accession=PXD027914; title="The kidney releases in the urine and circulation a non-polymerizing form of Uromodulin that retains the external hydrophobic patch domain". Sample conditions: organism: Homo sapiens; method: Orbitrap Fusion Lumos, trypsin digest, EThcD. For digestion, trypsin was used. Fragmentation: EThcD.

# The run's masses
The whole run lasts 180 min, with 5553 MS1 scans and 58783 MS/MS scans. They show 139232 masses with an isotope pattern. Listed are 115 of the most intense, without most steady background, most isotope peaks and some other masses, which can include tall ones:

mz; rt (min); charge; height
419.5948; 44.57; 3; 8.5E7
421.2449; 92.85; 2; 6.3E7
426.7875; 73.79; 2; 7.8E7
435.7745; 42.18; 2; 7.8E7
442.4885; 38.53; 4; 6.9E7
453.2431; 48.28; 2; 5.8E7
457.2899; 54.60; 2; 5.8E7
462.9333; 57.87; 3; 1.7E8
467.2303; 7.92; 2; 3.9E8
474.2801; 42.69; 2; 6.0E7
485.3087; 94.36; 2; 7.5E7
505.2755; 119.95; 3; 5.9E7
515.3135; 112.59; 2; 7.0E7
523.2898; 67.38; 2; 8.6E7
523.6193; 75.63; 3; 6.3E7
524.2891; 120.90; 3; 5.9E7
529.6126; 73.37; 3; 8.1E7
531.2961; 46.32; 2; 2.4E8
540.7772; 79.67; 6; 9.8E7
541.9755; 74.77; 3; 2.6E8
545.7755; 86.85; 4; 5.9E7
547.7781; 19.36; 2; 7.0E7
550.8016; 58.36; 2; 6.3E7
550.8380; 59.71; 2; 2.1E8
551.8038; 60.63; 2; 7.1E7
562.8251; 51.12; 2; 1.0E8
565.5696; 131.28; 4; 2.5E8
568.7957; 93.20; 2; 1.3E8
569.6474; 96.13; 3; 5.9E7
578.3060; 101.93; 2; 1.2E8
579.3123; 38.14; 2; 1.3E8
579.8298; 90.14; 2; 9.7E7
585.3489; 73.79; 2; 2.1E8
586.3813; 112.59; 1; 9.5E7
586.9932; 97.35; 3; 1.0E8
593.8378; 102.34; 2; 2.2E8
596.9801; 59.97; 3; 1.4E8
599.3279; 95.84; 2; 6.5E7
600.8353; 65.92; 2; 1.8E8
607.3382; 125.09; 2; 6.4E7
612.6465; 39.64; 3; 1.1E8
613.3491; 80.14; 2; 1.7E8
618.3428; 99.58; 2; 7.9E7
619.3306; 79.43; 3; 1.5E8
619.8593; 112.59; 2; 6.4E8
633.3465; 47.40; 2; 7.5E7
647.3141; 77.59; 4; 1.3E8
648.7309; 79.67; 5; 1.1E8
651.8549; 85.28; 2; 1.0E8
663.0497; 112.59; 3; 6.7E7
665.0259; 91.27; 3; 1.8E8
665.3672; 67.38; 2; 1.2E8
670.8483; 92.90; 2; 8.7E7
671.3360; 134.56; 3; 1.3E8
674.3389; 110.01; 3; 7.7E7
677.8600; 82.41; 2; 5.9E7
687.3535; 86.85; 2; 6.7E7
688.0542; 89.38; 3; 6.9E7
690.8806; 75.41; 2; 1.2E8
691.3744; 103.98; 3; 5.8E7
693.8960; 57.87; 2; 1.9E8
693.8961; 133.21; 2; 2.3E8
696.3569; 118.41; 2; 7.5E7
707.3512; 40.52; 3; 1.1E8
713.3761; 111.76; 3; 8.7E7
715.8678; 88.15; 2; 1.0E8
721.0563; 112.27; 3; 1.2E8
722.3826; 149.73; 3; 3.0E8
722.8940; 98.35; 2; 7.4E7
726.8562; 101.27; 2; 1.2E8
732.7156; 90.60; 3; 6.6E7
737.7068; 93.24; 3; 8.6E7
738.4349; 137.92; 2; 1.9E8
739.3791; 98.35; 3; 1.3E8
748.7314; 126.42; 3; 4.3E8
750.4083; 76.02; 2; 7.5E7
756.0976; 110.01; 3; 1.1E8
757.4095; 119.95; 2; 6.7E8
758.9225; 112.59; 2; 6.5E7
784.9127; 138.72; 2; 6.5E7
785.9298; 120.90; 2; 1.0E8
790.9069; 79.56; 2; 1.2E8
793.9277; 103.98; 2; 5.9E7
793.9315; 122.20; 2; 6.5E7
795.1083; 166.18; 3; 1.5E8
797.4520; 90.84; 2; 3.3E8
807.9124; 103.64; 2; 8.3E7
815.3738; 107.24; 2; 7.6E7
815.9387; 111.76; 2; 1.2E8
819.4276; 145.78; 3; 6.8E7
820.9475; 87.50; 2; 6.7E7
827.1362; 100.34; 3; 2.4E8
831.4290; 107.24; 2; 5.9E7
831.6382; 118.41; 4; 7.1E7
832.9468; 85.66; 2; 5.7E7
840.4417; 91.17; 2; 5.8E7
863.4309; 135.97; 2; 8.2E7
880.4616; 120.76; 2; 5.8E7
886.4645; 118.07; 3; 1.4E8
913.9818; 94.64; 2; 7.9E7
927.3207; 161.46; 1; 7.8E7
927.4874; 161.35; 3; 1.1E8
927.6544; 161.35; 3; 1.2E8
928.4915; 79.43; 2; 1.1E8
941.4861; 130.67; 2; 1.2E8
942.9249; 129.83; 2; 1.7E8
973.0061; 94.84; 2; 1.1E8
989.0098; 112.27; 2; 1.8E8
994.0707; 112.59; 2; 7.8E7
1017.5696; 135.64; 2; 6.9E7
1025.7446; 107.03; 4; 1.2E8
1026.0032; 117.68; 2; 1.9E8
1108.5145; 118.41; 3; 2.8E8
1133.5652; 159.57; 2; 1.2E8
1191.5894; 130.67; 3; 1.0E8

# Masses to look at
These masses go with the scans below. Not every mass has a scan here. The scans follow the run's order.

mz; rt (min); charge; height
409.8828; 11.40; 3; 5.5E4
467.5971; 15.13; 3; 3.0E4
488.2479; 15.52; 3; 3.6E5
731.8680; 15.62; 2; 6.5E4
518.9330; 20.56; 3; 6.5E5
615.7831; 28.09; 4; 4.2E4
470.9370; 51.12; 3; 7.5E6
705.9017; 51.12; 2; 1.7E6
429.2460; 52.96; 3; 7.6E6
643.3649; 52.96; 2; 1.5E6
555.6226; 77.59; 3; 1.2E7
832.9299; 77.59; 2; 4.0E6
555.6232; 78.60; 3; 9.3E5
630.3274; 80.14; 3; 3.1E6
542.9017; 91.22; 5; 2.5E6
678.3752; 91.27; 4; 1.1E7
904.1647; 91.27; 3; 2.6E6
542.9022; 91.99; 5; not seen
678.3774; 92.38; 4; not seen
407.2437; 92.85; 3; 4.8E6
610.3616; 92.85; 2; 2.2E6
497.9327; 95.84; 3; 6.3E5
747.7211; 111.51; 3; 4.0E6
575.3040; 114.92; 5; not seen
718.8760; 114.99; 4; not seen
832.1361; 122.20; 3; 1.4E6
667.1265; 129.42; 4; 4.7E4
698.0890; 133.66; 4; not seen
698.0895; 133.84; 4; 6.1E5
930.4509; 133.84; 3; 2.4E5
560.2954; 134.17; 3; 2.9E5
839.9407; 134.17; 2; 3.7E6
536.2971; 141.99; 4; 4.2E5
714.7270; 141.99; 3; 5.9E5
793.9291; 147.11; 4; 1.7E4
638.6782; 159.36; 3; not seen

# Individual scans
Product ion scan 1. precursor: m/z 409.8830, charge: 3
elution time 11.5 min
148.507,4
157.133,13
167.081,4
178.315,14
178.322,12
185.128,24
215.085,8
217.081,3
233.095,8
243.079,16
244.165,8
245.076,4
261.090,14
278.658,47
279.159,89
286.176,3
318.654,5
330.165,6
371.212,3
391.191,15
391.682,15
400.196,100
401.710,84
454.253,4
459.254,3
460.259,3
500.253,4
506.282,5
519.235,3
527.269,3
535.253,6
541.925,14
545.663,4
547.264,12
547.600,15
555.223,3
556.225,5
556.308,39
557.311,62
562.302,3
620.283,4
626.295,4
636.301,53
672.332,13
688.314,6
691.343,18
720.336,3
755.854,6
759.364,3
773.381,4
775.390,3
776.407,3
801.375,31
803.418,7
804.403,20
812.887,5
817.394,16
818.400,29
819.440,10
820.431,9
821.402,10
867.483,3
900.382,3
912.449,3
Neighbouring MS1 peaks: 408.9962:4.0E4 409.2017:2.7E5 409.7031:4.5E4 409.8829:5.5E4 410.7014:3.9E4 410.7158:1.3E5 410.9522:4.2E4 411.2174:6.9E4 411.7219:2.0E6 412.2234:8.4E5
Shortlist: not identified

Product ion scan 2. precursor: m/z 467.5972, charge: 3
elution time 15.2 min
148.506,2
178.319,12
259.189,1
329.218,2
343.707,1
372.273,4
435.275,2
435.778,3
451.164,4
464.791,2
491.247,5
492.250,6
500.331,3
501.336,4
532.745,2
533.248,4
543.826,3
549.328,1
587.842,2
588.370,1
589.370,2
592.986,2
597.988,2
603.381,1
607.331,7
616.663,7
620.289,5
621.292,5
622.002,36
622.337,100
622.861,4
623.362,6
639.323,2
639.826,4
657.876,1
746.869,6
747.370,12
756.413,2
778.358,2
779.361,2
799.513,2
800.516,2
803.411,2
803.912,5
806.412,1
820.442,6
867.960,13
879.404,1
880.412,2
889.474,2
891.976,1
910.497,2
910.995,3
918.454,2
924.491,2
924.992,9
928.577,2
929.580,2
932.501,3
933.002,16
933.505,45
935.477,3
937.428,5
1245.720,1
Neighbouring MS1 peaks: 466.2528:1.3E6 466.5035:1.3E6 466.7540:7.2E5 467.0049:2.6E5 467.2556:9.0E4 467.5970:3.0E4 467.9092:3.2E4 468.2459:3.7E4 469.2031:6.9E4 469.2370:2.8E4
Shortlist: unidentified

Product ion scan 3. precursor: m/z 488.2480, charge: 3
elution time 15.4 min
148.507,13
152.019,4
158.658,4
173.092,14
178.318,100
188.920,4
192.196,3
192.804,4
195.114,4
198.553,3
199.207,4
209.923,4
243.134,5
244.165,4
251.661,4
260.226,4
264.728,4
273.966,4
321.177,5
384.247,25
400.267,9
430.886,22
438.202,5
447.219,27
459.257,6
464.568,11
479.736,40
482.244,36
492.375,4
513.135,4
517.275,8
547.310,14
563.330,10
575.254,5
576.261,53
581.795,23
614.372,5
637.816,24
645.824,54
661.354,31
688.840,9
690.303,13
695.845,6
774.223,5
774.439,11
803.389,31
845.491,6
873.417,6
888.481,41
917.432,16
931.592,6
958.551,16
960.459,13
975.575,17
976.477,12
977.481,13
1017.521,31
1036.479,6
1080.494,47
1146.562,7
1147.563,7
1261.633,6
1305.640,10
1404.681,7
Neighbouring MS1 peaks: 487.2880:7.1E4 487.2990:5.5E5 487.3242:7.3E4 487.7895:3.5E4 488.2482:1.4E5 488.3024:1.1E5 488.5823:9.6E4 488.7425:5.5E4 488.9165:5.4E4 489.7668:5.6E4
Shortlist:
- ATQEENINYKPR (prob. 0.99)
Ion assignments:
645.824,y10(2+)
576.261,c5
1080.494,c9
888.481,z7
482.244,prec-18(3+)
1017.521,z8
803.389,c7
661.354,z5
447.219,c4
384.247,z3
637.816,z10(2+)
581.795,y9(2+)
430.886,y10(3+)
917.432,c8
547.310,z4
173.092,b2
690.303,c6
464.568,y11(3+)
774.439,z6
563.330,y4
1305.640,c11
400.267,y3
517.275,y8(2+)
1146.562,z9
1147.563,z9+i
575.254,c5-1

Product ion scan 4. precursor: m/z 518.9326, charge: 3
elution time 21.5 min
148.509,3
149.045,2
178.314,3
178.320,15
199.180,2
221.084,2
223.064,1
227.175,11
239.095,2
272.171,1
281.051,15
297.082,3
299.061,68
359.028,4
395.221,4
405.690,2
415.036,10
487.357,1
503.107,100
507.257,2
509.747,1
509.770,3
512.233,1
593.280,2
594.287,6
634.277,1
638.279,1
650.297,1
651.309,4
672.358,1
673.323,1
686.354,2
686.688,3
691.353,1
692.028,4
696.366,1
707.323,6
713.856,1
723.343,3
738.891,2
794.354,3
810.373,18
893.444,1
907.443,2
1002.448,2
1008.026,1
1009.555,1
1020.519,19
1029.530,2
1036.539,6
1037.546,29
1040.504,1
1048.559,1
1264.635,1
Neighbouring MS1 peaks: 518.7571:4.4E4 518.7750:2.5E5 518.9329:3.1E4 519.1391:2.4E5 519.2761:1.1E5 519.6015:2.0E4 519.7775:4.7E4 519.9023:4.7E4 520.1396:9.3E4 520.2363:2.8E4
Shortlist:
- M(ox)QINPYLFM(ox)LPR (prob. 0.35)
Ion assignments:
1037.546,z8+1
1036.539,z8
272.171,y2
696.366,z11(2+)

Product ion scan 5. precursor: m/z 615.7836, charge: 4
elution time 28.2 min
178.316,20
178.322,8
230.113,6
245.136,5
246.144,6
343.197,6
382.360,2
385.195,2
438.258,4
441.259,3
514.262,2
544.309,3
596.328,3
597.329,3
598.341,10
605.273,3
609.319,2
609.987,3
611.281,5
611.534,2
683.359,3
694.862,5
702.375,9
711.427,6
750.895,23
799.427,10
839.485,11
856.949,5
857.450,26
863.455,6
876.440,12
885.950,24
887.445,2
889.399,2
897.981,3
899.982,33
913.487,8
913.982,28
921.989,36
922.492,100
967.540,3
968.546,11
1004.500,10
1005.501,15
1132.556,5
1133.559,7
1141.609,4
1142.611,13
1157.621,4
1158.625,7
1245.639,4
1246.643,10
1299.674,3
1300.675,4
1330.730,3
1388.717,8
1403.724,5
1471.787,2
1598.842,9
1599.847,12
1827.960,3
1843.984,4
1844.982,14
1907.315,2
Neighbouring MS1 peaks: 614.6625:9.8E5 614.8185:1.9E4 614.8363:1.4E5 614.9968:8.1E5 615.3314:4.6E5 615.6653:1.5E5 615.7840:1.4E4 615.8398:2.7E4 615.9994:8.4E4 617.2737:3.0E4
Shortlist: no peptide assigned

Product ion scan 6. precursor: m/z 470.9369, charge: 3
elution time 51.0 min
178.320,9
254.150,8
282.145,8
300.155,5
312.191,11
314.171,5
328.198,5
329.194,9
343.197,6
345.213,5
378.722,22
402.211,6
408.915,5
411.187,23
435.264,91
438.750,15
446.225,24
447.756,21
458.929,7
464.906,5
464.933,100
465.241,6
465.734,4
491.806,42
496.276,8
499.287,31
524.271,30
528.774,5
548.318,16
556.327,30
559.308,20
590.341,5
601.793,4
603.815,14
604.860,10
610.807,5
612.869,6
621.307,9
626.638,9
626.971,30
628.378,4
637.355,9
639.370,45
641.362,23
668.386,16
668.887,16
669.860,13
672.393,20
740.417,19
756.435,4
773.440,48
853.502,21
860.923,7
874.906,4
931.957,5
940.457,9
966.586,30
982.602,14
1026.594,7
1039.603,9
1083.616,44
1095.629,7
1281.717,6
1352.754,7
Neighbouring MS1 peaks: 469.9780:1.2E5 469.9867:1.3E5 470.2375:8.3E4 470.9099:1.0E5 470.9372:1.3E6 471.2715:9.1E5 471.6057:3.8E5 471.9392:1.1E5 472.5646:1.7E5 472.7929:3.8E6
Shortlist:
- EGIEIITRPGTPK (prob. 0.99)
Ion assignments:
464.933,prec-18(3+)
435.264,y8(2+)
773.440,c7
639.370,z6
1083.616,c10
491.806,y9(2+)
499.287,y5
556.327,y10(2+)
524.271,b5-18
966.586,z9
446.225,c4
641.362,c12(2+)
411.187,b4-18
378.722,y7(2+)
447.756,b8-18(2+)
853.502,z8
672.393,c6
559.308,c5
740.417,z7
548.318,z10(2+)
982.602,y9
604.860,z11(2+)
329.194,z3
637.355,b6-18
282.145,b3-18
1095.629,z10
1026.594,c9
1281.717,c12
612.869,y11(2+)
408.915,y11(3+)
345.213,y3
300.155,b3
328.198,y6(2+)
756.435,y7

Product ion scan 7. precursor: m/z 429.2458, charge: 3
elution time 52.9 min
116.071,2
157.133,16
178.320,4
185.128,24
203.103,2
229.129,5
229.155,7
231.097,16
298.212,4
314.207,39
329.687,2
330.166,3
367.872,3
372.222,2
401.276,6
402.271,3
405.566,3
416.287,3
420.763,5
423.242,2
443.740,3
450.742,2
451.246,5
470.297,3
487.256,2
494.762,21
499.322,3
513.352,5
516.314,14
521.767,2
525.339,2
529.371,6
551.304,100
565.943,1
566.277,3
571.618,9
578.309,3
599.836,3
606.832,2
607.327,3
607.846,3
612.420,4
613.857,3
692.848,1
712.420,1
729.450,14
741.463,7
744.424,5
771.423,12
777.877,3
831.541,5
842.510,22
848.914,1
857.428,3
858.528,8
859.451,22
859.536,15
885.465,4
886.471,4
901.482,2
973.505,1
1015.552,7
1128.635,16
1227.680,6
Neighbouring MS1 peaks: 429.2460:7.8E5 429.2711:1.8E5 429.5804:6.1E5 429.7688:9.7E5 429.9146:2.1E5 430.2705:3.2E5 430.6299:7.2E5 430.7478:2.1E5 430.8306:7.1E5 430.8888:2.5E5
Shortlist:
- ALLSNEVDRLR (prob. 0.99)
Ion assignments:
551.304,y9(2+)
314.207,internal-LLS
185.128,b2
859.451,c8
494.762,y8(2+)
1128.635,c10
157.133,a2
516.314,c5
771.423,z6
1015.552,c9
451.246,y7(2+)
744.424,c7
886.471,z7+1
298.212,b3
885.465,z7
367.872,y9(3+)
599.836,z10(2+)
402.271,c4
405.566,y10(3+)
607.846,y10(2+)
423.242,prec-18(3+)
901.482,y7
973.505,z8+1
Looks chimeric with: TEVLGLVK (2+), giving b2 231.097, b3 330.166, y4 416.287, y5 529.371, b7 712.420

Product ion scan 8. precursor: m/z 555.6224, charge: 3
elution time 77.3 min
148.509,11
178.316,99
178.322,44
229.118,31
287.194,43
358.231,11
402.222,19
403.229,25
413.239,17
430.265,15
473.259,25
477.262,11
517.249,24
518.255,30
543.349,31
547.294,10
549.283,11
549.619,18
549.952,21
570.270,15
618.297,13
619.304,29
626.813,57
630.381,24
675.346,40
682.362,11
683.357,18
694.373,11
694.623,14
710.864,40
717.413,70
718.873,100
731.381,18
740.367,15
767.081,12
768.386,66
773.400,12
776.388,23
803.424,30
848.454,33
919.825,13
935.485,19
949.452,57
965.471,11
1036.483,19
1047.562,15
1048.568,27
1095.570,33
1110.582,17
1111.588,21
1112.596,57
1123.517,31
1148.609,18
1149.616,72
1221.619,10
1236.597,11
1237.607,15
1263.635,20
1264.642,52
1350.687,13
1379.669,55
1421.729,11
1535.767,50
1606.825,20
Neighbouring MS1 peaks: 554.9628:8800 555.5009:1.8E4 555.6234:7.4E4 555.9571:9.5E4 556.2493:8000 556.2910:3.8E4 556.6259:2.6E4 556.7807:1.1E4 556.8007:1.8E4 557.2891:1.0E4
Shortlist:
- IDAILSSMSITDDRK (prob. 0.99)
Ion assignments:
718.873,y13(2+)
1149.616,c11
717.413,c7
768.386,c14(2+)
949.452,z8
626.813,y11(2+)
1379.669,c13
1264.642,c12
1535.767,c14
287.194,z2
675.346,z12(2+)
710.864,z13(2+)
848.454,c8
1123.517,z10
543.349,c5
229.118,b2
518.255,z4+1
619.304,z5+1
1048.568,c10
403.229,z3+1
517.249,z4
630.381,c6
776.388,y14(2+)
549.952,prec-18(3+)+i
1263.635,c12-1
402.222,z3
935.485,c9
1036.483,z9
731.381,z6
683.357,y12(2+)
1148.609,c11-1
549.619,prec-18(3+)
413.239,b4
570.270,y10(2+)
1237.607,z11+1
430.265,c4
1047.562,c10-1
1350.687,z12+1
618.297,z5
1421.729,z13+1
1236.597,z11
965.471,y8

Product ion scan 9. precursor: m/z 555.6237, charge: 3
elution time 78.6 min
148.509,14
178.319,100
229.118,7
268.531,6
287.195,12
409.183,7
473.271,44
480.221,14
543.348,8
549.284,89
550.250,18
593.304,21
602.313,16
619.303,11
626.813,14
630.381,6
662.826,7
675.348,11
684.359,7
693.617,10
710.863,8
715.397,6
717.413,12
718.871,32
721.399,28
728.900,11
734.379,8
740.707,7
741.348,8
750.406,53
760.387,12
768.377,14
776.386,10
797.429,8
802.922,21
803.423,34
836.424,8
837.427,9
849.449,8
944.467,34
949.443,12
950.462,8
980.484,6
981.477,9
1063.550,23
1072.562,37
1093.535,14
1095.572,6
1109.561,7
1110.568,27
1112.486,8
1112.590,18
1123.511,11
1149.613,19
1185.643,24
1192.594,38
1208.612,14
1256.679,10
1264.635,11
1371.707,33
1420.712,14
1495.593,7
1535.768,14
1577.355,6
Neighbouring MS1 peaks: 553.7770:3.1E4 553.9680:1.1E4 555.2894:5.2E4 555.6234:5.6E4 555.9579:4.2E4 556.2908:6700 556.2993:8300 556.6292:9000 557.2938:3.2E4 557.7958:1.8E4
The same precursor as scan 8. Recurring here: scan 8's y11(2+), y13(2+), y14(2+), z2, z8, z10, z12(2+) and z13(2+).
Shortlist:
- IDAILSSMSITDDRK (prob. 0.99)
Ion assignments:
718.871,y13(2+)
1149.613,c11
768.377,c14(2+)
626.813,y11(2+)
1420.712,z13
1535.768,c14
949.443,z8
717.413,c7
287.195,z2
1123.511,z10
619.303,z5+1
675.348,z12(2+)
1264.635,c12
776.386,y14(2+)
543.348,c5
710.863,z13(2+)
950.462,z8+1
229.118,b2
630.381,c6

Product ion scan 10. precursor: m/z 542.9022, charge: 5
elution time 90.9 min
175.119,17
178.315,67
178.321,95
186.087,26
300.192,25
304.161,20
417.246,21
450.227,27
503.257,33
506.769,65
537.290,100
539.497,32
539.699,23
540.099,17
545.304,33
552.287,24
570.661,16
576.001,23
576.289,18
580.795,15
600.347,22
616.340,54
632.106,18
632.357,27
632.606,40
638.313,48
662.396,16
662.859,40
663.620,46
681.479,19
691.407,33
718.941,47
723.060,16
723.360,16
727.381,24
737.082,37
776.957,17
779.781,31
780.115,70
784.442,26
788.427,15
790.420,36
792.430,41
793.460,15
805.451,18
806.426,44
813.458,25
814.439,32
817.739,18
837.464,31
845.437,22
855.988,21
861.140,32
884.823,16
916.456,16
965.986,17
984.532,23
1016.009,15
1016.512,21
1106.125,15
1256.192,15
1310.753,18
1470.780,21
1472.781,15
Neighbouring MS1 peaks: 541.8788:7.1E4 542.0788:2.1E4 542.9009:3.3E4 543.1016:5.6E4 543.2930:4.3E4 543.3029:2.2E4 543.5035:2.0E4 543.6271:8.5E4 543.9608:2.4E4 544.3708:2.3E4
Shortlist:
- NADGKLTADVTGDLTFHGVTKPILVK (prob. 0.99)
Ion assignments:
780.115,z22(3+)+i
616.340,c6
638.313,c13(2+)
718.941,z13(2+)
737.082,z21(3+)
790.420,c23(3+)
503.257,c5
539.497,prec-17(5+)
861.140,c25(3+)
779.781,z22(3+)
186.087,b2
552.287,c11(2+)
576.001,y16(3+)
539.699,prec-17(5+)+i
1016.512,c20(2+)+i
681.479,z6
570.661,z16(3+)
662.396,z12(2+)
788.427,c8
580.795,c12(2+)
1016.009,c20(2+)

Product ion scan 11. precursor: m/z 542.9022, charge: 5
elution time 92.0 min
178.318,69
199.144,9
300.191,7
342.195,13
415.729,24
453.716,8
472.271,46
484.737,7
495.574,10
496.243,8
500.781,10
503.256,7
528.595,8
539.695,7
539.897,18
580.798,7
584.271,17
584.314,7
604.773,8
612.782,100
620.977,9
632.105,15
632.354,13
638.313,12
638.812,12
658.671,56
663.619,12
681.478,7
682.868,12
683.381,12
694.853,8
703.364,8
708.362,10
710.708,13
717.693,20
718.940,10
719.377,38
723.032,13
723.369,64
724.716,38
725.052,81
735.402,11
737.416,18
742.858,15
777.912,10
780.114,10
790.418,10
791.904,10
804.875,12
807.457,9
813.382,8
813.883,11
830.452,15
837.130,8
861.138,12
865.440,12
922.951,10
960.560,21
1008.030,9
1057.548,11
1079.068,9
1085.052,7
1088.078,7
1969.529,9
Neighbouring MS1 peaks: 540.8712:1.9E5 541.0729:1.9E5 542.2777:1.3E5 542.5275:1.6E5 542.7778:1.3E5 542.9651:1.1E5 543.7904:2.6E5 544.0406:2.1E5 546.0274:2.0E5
Same precursor as scan 10. The peaks in common include scan 10's c5, c12(2+), c13(2+), c23(3+), c25(3+), z6 and z13(2+).
Shortlist:
- NADGKLTADVTGDLTFHGVTKPILVK (prob. 0.90)
Ion assignments:
638.812,c13(2+)+i
861.138,c25(3+)
638.313,c13(2+)
790.418,c23(3+)
718.940,z13(2+)
694.853,c14(2+)
837.130,z24(3+)
580.798,c12(2+)
484.737,b10-17(2+)
681.478,z6
503.256,c5

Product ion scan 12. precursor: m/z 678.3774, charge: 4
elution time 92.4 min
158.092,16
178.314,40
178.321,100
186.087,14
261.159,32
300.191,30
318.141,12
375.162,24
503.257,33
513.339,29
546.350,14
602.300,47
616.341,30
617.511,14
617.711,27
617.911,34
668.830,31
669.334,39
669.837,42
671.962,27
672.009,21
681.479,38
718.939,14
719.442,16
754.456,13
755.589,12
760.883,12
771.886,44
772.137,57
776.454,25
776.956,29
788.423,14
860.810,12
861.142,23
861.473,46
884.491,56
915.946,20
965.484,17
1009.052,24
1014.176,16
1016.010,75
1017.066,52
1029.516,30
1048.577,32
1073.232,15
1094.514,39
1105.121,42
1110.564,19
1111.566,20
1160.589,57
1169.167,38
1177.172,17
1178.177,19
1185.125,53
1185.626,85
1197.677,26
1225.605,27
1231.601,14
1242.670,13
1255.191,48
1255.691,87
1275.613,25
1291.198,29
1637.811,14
The same neutral mass as scan 10, in a different charge state. Shared peaks include scan 10's b2, c5, c6, c8, c20(2+), c25(3+), z6 and z13(2+).
Shortlist:
- NADGKLTADVTGDLTFHGVTKPILVK (prob. 0.99)
Ion assignments:
1255.691,z24(2+)+i
1185.626,c23(2+)+i
1016.010,c20(2+)
1160.589,c12
1185.125,c23(2+)
1255.191,z24(2+)
861.473,c25(3+)+i
1105.121,z21(2+)
1169.167,z22(2+)
681.479,z6
503.257,c5
1048.577,z20(2+)
616.341,c6
1291.198,c25(2+)
776.956,z14(2+)+i
1197.677,z23(2+)
776.454,z14(2+)
1275.613,c13
375.162,c4
861.142,c25(3+)
1111.566,b22-17(2+)
915.946,c18(2+)
965.484,c19(2+)
1177.172,y22(2+)
158.092,a2
719.442,z13(2+)+i
788.423,c8
546.350,y10(2+)
186.087,b2
718.939,z13(2+)
318.141,c3
860.810,z25(3+)

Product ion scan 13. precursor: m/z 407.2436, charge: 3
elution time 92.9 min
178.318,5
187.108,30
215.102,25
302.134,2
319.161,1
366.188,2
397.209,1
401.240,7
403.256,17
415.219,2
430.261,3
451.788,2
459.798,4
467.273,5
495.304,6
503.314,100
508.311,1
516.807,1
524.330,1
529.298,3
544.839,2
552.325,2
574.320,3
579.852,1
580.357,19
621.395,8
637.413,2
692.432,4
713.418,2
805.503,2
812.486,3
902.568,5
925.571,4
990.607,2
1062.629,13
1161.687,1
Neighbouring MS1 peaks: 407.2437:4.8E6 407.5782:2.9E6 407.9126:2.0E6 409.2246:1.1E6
Shortlist:
- DVSLPALVLHR (prob. 0.99)
Ion assignments:
503.314,y9(2+)
187.108,a2
215.102,b2
403.256,y7(2+)
1062.629,c10
621.395,z5
401.240,prec-18(3+)
495.304,z9(2+)
902.568,z8
459.798,y8(2+)
692.432,z6
925.571,c9
812.486,c8
529.298,c5
805.503,y7
544.839,z10(2+)
302.134,b3
451.788,z8(2+)
713.418,c7
637.413,y5
990.607,z9+1
415.219,b4
508.311,z4
524.330,y4
397.209,b4-18
319.161,c3

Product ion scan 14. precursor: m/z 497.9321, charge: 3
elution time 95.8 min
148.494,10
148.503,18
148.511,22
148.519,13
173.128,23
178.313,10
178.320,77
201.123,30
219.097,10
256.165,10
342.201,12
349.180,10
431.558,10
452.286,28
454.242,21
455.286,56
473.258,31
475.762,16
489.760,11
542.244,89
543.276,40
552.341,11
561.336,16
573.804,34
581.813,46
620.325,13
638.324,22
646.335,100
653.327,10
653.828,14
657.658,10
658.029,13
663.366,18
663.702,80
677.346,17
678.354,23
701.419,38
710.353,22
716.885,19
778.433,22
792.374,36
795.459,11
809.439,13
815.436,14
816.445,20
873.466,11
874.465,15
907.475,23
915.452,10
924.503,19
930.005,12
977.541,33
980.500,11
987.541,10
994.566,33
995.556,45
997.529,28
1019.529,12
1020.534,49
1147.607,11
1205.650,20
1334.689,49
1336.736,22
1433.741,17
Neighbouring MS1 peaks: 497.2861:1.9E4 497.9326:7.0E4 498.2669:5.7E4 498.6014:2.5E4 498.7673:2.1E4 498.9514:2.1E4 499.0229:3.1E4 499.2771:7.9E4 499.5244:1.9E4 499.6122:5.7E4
Shortlist:
- SLEQILDGFKGER (prob. 0.99)
Ion assignments:
646.335,y11(2+)
1334.689,c12
1020.534,c9
581.813,y10(2+)
701.419,c6
792.374,z7
573.804,z10(2+)
473.258,z4
201.123,b2
678.354,z6+1
173.128,a2
638.324,z11(2+)
1205.650,c11
816.445,c7
677.346,z6
815.436,c7-1
620.325,z5
342.201,internal-ILD
1019.529,c9-1
873.466,c8
1147.607,z10+1

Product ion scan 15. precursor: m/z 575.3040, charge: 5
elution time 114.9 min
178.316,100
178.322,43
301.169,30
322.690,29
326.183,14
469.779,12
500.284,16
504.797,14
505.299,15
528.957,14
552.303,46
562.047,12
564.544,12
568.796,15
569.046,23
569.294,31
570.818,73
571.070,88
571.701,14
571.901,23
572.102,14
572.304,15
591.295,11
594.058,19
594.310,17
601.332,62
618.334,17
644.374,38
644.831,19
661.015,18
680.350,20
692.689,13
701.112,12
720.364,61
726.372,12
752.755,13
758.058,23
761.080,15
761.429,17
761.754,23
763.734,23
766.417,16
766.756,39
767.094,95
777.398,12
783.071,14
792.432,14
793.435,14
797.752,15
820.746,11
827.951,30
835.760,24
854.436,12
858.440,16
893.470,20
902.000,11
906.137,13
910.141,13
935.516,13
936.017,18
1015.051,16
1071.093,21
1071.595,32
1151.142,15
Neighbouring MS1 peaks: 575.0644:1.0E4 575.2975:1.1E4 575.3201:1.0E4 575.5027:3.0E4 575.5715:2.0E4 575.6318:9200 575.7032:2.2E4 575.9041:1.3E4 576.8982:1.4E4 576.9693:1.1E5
Shortlist:
- QRIEAMFEASRPHYLIDTITDLPR (prob. 0.90)
Ion assignments:
570.818,z10(2+)
601.332,y5
720.364,b18(3+)
301.169,y5(2+)
835.760,c21(3+)
758.058,b19(3+)
571.901,prec-17(5+)
763.734,c19(3+)
893.470,c7
661.015,z17(3+)
500.284,y4
572.304,prec-17(5+)+2i
571.701,prec-18(5+)
572.102,prec-17(5+)+i
910.141,z23(3+)

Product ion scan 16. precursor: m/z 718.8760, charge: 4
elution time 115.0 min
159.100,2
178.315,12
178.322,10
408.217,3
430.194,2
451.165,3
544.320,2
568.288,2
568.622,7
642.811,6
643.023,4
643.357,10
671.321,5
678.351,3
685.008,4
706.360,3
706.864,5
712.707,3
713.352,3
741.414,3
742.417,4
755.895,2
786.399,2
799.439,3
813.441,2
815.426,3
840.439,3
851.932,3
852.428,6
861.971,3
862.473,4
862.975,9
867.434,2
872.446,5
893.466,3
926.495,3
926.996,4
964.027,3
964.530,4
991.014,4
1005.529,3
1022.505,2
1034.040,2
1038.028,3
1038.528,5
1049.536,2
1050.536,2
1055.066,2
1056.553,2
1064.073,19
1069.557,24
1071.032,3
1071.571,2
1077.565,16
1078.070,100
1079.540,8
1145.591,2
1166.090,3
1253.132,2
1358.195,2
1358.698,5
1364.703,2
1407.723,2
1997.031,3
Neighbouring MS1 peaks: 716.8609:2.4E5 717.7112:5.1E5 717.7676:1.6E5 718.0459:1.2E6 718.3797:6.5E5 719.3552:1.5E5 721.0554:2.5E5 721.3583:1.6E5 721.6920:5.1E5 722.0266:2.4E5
Shortlist:
- QRIEAMFEASRPHYLIDTITDLPR (prob. 0.90)
Ion assignments:
1038.528,c17(2+)+i
1358.698,c23(2+)+i
991.014,z17(2+)
926.996,z16(2+)+i
1071.032,b18-18(2+)
926.495,z16(2+)
1038.028,c17(2+)
1997.031,y17
893.466,c7
799.439,z7
1253.132,c21(2+)
544.320,c4
1364.703,z23(2+)
867.434,c14(2+)
1358.195,c23(2+)
1022.505,c8
159.100,z1

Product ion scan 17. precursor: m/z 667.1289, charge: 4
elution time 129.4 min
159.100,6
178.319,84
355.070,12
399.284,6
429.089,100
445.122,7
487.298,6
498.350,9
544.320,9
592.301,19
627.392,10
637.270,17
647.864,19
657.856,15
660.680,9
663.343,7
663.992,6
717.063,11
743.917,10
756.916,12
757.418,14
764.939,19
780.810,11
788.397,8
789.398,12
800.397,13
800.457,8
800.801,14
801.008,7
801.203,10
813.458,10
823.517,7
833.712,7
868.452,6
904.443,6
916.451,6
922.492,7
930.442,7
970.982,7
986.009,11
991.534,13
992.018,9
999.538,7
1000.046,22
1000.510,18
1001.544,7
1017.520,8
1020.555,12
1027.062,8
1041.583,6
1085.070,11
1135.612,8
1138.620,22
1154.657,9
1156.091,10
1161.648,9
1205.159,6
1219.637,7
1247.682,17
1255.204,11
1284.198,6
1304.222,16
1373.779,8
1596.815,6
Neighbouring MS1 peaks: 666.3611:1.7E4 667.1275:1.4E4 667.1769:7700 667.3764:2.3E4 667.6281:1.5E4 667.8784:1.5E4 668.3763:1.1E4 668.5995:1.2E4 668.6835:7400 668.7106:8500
Shortlist:
- RKPVEVPDAERFALELANLGVSVR (prob. 0.98)
Ion assignments:
1138.620,c10
764.939,z14(2+)
647.864,c11(2+)
757.418,c13(2+)+i
1020.555,z19(2+)
756.916,c13(2+)
717.063,b19(3+)
1085.070,z20(2+)
813.458,c14(2+)
627.392,c5
1161.648,c21(2+)
1154.657,z11
498.350,c4
1373.779,z13+1
1027.062,c18(2+)
800.457,z8+1
922.492,z17(2+)
823.517,c7
1041.583,z10
159.100,z1
399.284,c3
1205.159,c22(2+)

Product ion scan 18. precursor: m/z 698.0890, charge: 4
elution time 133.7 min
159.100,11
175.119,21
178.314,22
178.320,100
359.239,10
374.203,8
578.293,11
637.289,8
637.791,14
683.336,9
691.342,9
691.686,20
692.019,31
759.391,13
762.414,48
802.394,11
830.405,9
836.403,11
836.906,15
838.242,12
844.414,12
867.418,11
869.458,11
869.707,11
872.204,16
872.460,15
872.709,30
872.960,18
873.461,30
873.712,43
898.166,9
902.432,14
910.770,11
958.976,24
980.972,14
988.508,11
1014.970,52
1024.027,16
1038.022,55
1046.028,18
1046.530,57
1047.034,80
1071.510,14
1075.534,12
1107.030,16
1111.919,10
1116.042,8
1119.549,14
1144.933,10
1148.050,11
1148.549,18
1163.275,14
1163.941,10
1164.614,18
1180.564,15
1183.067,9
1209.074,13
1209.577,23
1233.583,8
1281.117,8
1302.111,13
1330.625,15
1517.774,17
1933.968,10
Shortlist:
- LGDAGFALEPMRIEDVDNFWATHGK (prob. 0.99)
Ion assignments:
1014.970,z17(2+)
762.414,c8
1209.577,z21(2+)+i
1517.774,c14
1107.030,z19(2+)
836.906,z14(2+)+i
1180.564,z20(2+)
1330.625,c24(2+)
1119.549,c11
1071.510,z18(2+)
980.972,c18(2+)
759.391,c14(2+)
1302.111,c23(2+)
1209.074,z21(2+)
844.414,y14(2+)
836.403,z14(2+)
988.508,c10
578.293,c6
830.405,z7
1183.067,c21(2+)
683.336,z6
1233.583,c22(2+)
637.289,z11(2+)
374.203,c4

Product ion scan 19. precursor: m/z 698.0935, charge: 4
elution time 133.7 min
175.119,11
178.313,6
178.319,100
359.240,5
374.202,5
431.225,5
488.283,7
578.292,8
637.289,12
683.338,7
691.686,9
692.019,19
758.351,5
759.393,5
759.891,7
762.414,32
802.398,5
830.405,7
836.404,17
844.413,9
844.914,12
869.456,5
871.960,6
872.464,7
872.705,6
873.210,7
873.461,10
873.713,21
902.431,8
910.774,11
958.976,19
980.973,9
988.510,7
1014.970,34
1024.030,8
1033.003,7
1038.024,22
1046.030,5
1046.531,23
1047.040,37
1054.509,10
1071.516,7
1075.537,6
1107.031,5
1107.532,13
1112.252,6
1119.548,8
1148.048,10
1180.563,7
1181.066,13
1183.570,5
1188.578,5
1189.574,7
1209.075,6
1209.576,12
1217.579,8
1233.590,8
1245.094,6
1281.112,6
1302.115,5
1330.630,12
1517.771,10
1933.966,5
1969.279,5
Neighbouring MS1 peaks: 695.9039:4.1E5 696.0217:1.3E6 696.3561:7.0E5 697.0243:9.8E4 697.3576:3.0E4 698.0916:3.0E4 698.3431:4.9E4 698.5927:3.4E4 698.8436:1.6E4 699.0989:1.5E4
Same precursor as scan 18 and at about the same time. Recurring here: scan 18's z7, z11(2+), z14(2+), z17(2+), z18(2+), z19(2+), z20(2+) and z21(2+).
Shortlist:
- LGDAGFALEPMRIEDVDNFWATHGK (prob. 0.90)
Ion assignments:
1014.970,z17(2+)
762.414,c8
836.404,z14(2+)
1181.066,z20(2+)+i
637.289,z11(2+)
1209.576,z21(2+)+i
1330.630,c24(2+)
844.914,y14(2+)+i
1054.509,c19(2+)
1517.771,c14
980.973,c18(2+)
844.413,y14(2+)
1119.548,c11
1233.590,c22(2+)
578.292,c6
830.405,z7
988.510,c10
759.891,c14(2+)+i
1180.563,z20(2+)
1071.516,z18(2+)
683.338,z6
1209.075,z21(2+)
759.393,c14(2+)
431.225,c5
758.351,z13(2+)
1188.578,y20(2+)
1107.031,z19(2+)
1302.115,c23(2+)
374.202,c4

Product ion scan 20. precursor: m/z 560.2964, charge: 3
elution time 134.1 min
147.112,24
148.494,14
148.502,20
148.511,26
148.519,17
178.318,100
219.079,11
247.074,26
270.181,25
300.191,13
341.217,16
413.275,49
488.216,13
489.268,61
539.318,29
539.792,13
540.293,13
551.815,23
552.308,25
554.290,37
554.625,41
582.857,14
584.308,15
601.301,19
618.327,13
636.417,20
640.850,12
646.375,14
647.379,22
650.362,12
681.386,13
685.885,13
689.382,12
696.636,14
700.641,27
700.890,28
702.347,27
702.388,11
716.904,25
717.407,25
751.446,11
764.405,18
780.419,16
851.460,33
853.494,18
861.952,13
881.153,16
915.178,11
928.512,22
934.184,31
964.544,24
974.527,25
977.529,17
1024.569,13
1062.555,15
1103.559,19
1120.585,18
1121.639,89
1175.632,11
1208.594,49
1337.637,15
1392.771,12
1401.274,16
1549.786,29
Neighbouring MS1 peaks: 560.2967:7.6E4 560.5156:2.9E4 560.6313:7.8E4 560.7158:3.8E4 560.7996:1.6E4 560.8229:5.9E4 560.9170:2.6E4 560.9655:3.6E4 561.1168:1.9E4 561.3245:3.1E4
Shortlist:
- DMAGLLTPYATGELVK (prob. 0.99)
Ion assignments:
489.268,y9(2+)
1208.594,c12
554.625,prec-18(3+)+i
554.290,prec-18(3+)
1549.786,c15
702.347,b7
247.074,b2
717.407,y7
716.904,y14(2+)
147.112,y1
601.301,b6
977.529,y9
1062.555,z10
1337.637,c13
646.375,y6
681.386,y13(2+)
540.293,y10(2+)+i
618.327,c6
488.216,b5
539.792,y10(2+)
1175.632,z11
219.079,a2

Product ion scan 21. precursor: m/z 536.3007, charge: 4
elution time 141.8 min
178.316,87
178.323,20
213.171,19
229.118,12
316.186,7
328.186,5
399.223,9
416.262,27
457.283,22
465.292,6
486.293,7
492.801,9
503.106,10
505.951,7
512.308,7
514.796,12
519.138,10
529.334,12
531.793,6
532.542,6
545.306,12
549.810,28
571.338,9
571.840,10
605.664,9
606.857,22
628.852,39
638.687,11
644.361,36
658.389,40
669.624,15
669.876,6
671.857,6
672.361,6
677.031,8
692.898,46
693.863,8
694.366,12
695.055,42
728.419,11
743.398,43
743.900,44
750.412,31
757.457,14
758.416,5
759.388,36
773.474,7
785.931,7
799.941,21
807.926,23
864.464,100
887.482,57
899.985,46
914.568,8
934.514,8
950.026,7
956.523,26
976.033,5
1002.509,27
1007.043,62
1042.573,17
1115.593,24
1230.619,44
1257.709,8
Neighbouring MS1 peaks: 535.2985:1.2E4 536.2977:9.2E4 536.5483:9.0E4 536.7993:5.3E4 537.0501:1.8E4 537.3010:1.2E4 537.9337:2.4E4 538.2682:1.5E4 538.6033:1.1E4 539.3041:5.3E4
Shortlist:
- IDVAIDDKDLDRVIEAITK (prob. 0.90)
Ion assignments:
864.464,c15(2+)
1007.043,c18(2+)
887.482,c8
899.985,c16(2+)
692.898,z12(2+)
1230.619,c11
743.900,c13(2+)+i
743.398,c13(2+)
658.389,z6
628.852,z11(2+)
759.388,c7
644.361,c6
750.412,z13(2+)
1002.509,c9
416.262,z4
956.523,c17(2+)
1115.593,c10
807.926,z14(2+)
457.283,z8(2+)
799.941,c14(2+)
757.457,z7
529.334,c5
514.796,z9(2+)
545.306,z5
694.366,c12(2+)+i
229.118,b2
638.687,y17(3+)
571.840,z10(2+)+i
605.664,y16(3+)
571.338,z10(2+)
399.223,b4
677.031,y18(3+)
914.568,z8+1
693.863,c12(2+)
1257.709,z11+1
773.474,y7
512.308,b5
505.951,y13(3+)
531.793,prec-18(4+)
465.292,y8(2+)
328.186,b3
758.416,y13(2+)

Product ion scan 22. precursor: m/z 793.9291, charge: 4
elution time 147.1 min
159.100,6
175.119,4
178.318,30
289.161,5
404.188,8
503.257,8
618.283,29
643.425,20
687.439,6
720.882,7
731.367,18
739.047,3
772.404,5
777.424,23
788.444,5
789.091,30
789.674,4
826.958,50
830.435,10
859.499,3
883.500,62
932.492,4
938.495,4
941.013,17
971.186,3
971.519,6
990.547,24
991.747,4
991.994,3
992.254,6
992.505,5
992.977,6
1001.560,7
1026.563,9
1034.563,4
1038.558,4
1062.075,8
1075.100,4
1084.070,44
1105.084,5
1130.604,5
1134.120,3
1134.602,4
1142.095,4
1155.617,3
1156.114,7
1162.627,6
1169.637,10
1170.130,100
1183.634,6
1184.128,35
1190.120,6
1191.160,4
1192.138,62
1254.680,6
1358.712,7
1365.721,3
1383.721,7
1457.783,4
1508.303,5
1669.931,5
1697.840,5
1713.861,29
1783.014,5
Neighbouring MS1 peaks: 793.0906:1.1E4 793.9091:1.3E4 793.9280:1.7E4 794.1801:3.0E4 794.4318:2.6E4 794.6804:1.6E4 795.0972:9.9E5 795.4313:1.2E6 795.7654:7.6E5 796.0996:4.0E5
Shortlist:
- QTHAGRPWDGIDPITVGAQTIVGLQTVVSR (prob. 0.60)
Ion assignments:
159.100,z1
971.519,b28(3+)+i
1508.303,c29(2+)
789.674,prec-17(4+)
175.119,y1
739.047,b21(3+)
991.994,b19-18(2+)
1365.721,c26(2+)
859.499,y8
971.186,b28(3+)

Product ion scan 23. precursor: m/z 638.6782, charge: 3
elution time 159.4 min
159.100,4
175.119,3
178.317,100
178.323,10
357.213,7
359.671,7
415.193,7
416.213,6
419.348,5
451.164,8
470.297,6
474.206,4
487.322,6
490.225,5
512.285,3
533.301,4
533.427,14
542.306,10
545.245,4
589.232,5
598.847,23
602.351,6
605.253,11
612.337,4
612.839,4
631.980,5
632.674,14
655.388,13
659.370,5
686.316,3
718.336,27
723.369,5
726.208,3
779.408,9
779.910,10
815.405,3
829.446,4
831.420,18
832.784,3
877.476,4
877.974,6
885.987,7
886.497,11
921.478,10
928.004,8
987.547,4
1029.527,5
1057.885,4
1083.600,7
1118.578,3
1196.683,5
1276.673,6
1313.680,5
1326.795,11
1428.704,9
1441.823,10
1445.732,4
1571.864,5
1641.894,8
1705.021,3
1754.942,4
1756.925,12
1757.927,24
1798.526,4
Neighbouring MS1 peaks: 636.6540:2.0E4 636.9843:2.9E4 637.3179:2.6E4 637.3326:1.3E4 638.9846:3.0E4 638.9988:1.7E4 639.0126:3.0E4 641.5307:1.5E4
Shortlist:
- GSLVLDGLNTLILDEADR (prob. 0.99)
Ion assignments:
718.336,y6
1757.927,c17+i
831.420,y7
632.674,prec-18(3+)
1756.925,c17
886.497,c9
1326.795,c13
605.253,y5
1441.823,c14
779.910,y14(2+)+i
779.408,y14(2+)
1428.704,z13
1641.894,c16
357.213,b4
1083.600,b11
359.671,y6(2+)
416.213,y7(2+)
877.974,z16(2+)+i
487.322,c5
602.351,c6
470.297,b5
1196.683,b12
1029.527,z9
490.225,y4
1313.680,z12
659.370,c7
589.232,z5
987.547,c10
1754.942,z16+1
877.476,z16(2+)
474.206,z4
159.100,z1
815.405,z7
175.119,y1

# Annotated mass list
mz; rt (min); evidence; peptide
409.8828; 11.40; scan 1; not assigned
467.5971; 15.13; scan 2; not assigned
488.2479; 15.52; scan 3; ATQEENINYKPR
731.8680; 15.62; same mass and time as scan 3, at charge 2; ATQEENINYKPR
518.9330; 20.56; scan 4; M(ox)QINPYLFM(ox)LPR (only a guess)
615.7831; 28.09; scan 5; not assigned
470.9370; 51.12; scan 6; EGIEIITRPGTPK
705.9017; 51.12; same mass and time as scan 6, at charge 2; EGIEIITRPGTPK
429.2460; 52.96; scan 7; ALLSNEVDRLR
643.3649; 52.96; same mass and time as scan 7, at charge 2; ALLSNEVDRLR
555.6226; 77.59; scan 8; IDAILSSMSITDDRK
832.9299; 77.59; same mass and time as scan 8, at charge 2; IDAILSSMSITDDRK
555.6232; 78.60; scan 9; IDAILSSMSITDDRK
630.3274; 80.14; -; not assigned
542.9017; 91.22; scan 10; NADGKLTADVTGDLTFHGVTKPILVK
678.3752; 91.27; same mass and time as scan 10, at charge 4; NADGKLTADVTGDLTFHGVTKPILVK
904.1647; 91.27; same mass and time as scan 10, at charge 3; NADGKLTADVTGDLTFHGVTKPILVK
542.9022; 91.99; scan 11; NADGKLTADVTGDLTFHGVTKPILVK
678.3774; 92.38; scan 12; NADGKLTADVTGDLTFHGVTKPILVK
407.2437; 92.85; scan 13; DVSLPALVLHR
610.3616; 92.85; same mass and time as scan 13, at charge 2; DVSLPALVLHR
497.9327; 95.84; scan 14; SLEQILDGFKGER
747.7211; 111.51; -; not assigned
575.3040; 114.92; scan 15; QRIEAMFEASRPHYLIDTITDLPR
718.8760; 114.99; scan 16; QRIEAMFEASRPHYLIDTITDLPR
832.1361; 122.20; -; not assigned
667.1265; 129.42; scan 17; RKPVEVPDAERFALELANLGVSVR
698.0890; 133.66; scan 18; LGDAGFALEPMRIEDVDNFWATHGK
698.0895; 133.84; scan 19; LGDAGFALEPMRIEDVDNFWATHGK
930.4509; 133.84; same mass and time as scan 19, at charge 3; LGDAGFALEPMRIEDVDNFWATHGK
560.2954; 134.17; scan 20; DMAGLLTPYATGELVK
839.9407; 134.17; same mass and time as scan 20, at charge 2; DMAGLLTPYATGELVK
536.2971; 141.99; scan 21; IDVAIDDKDLDRVIEAITK
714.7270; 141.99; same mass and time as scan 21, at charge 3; IDVAIDDKDLDRVIEAITK
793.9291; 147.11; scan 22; QTHAGRPWDGIDPITVGAQTIVGLQTVVSR (uncertain)
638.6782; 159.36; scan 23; GSLVLDGLNTLILDEADR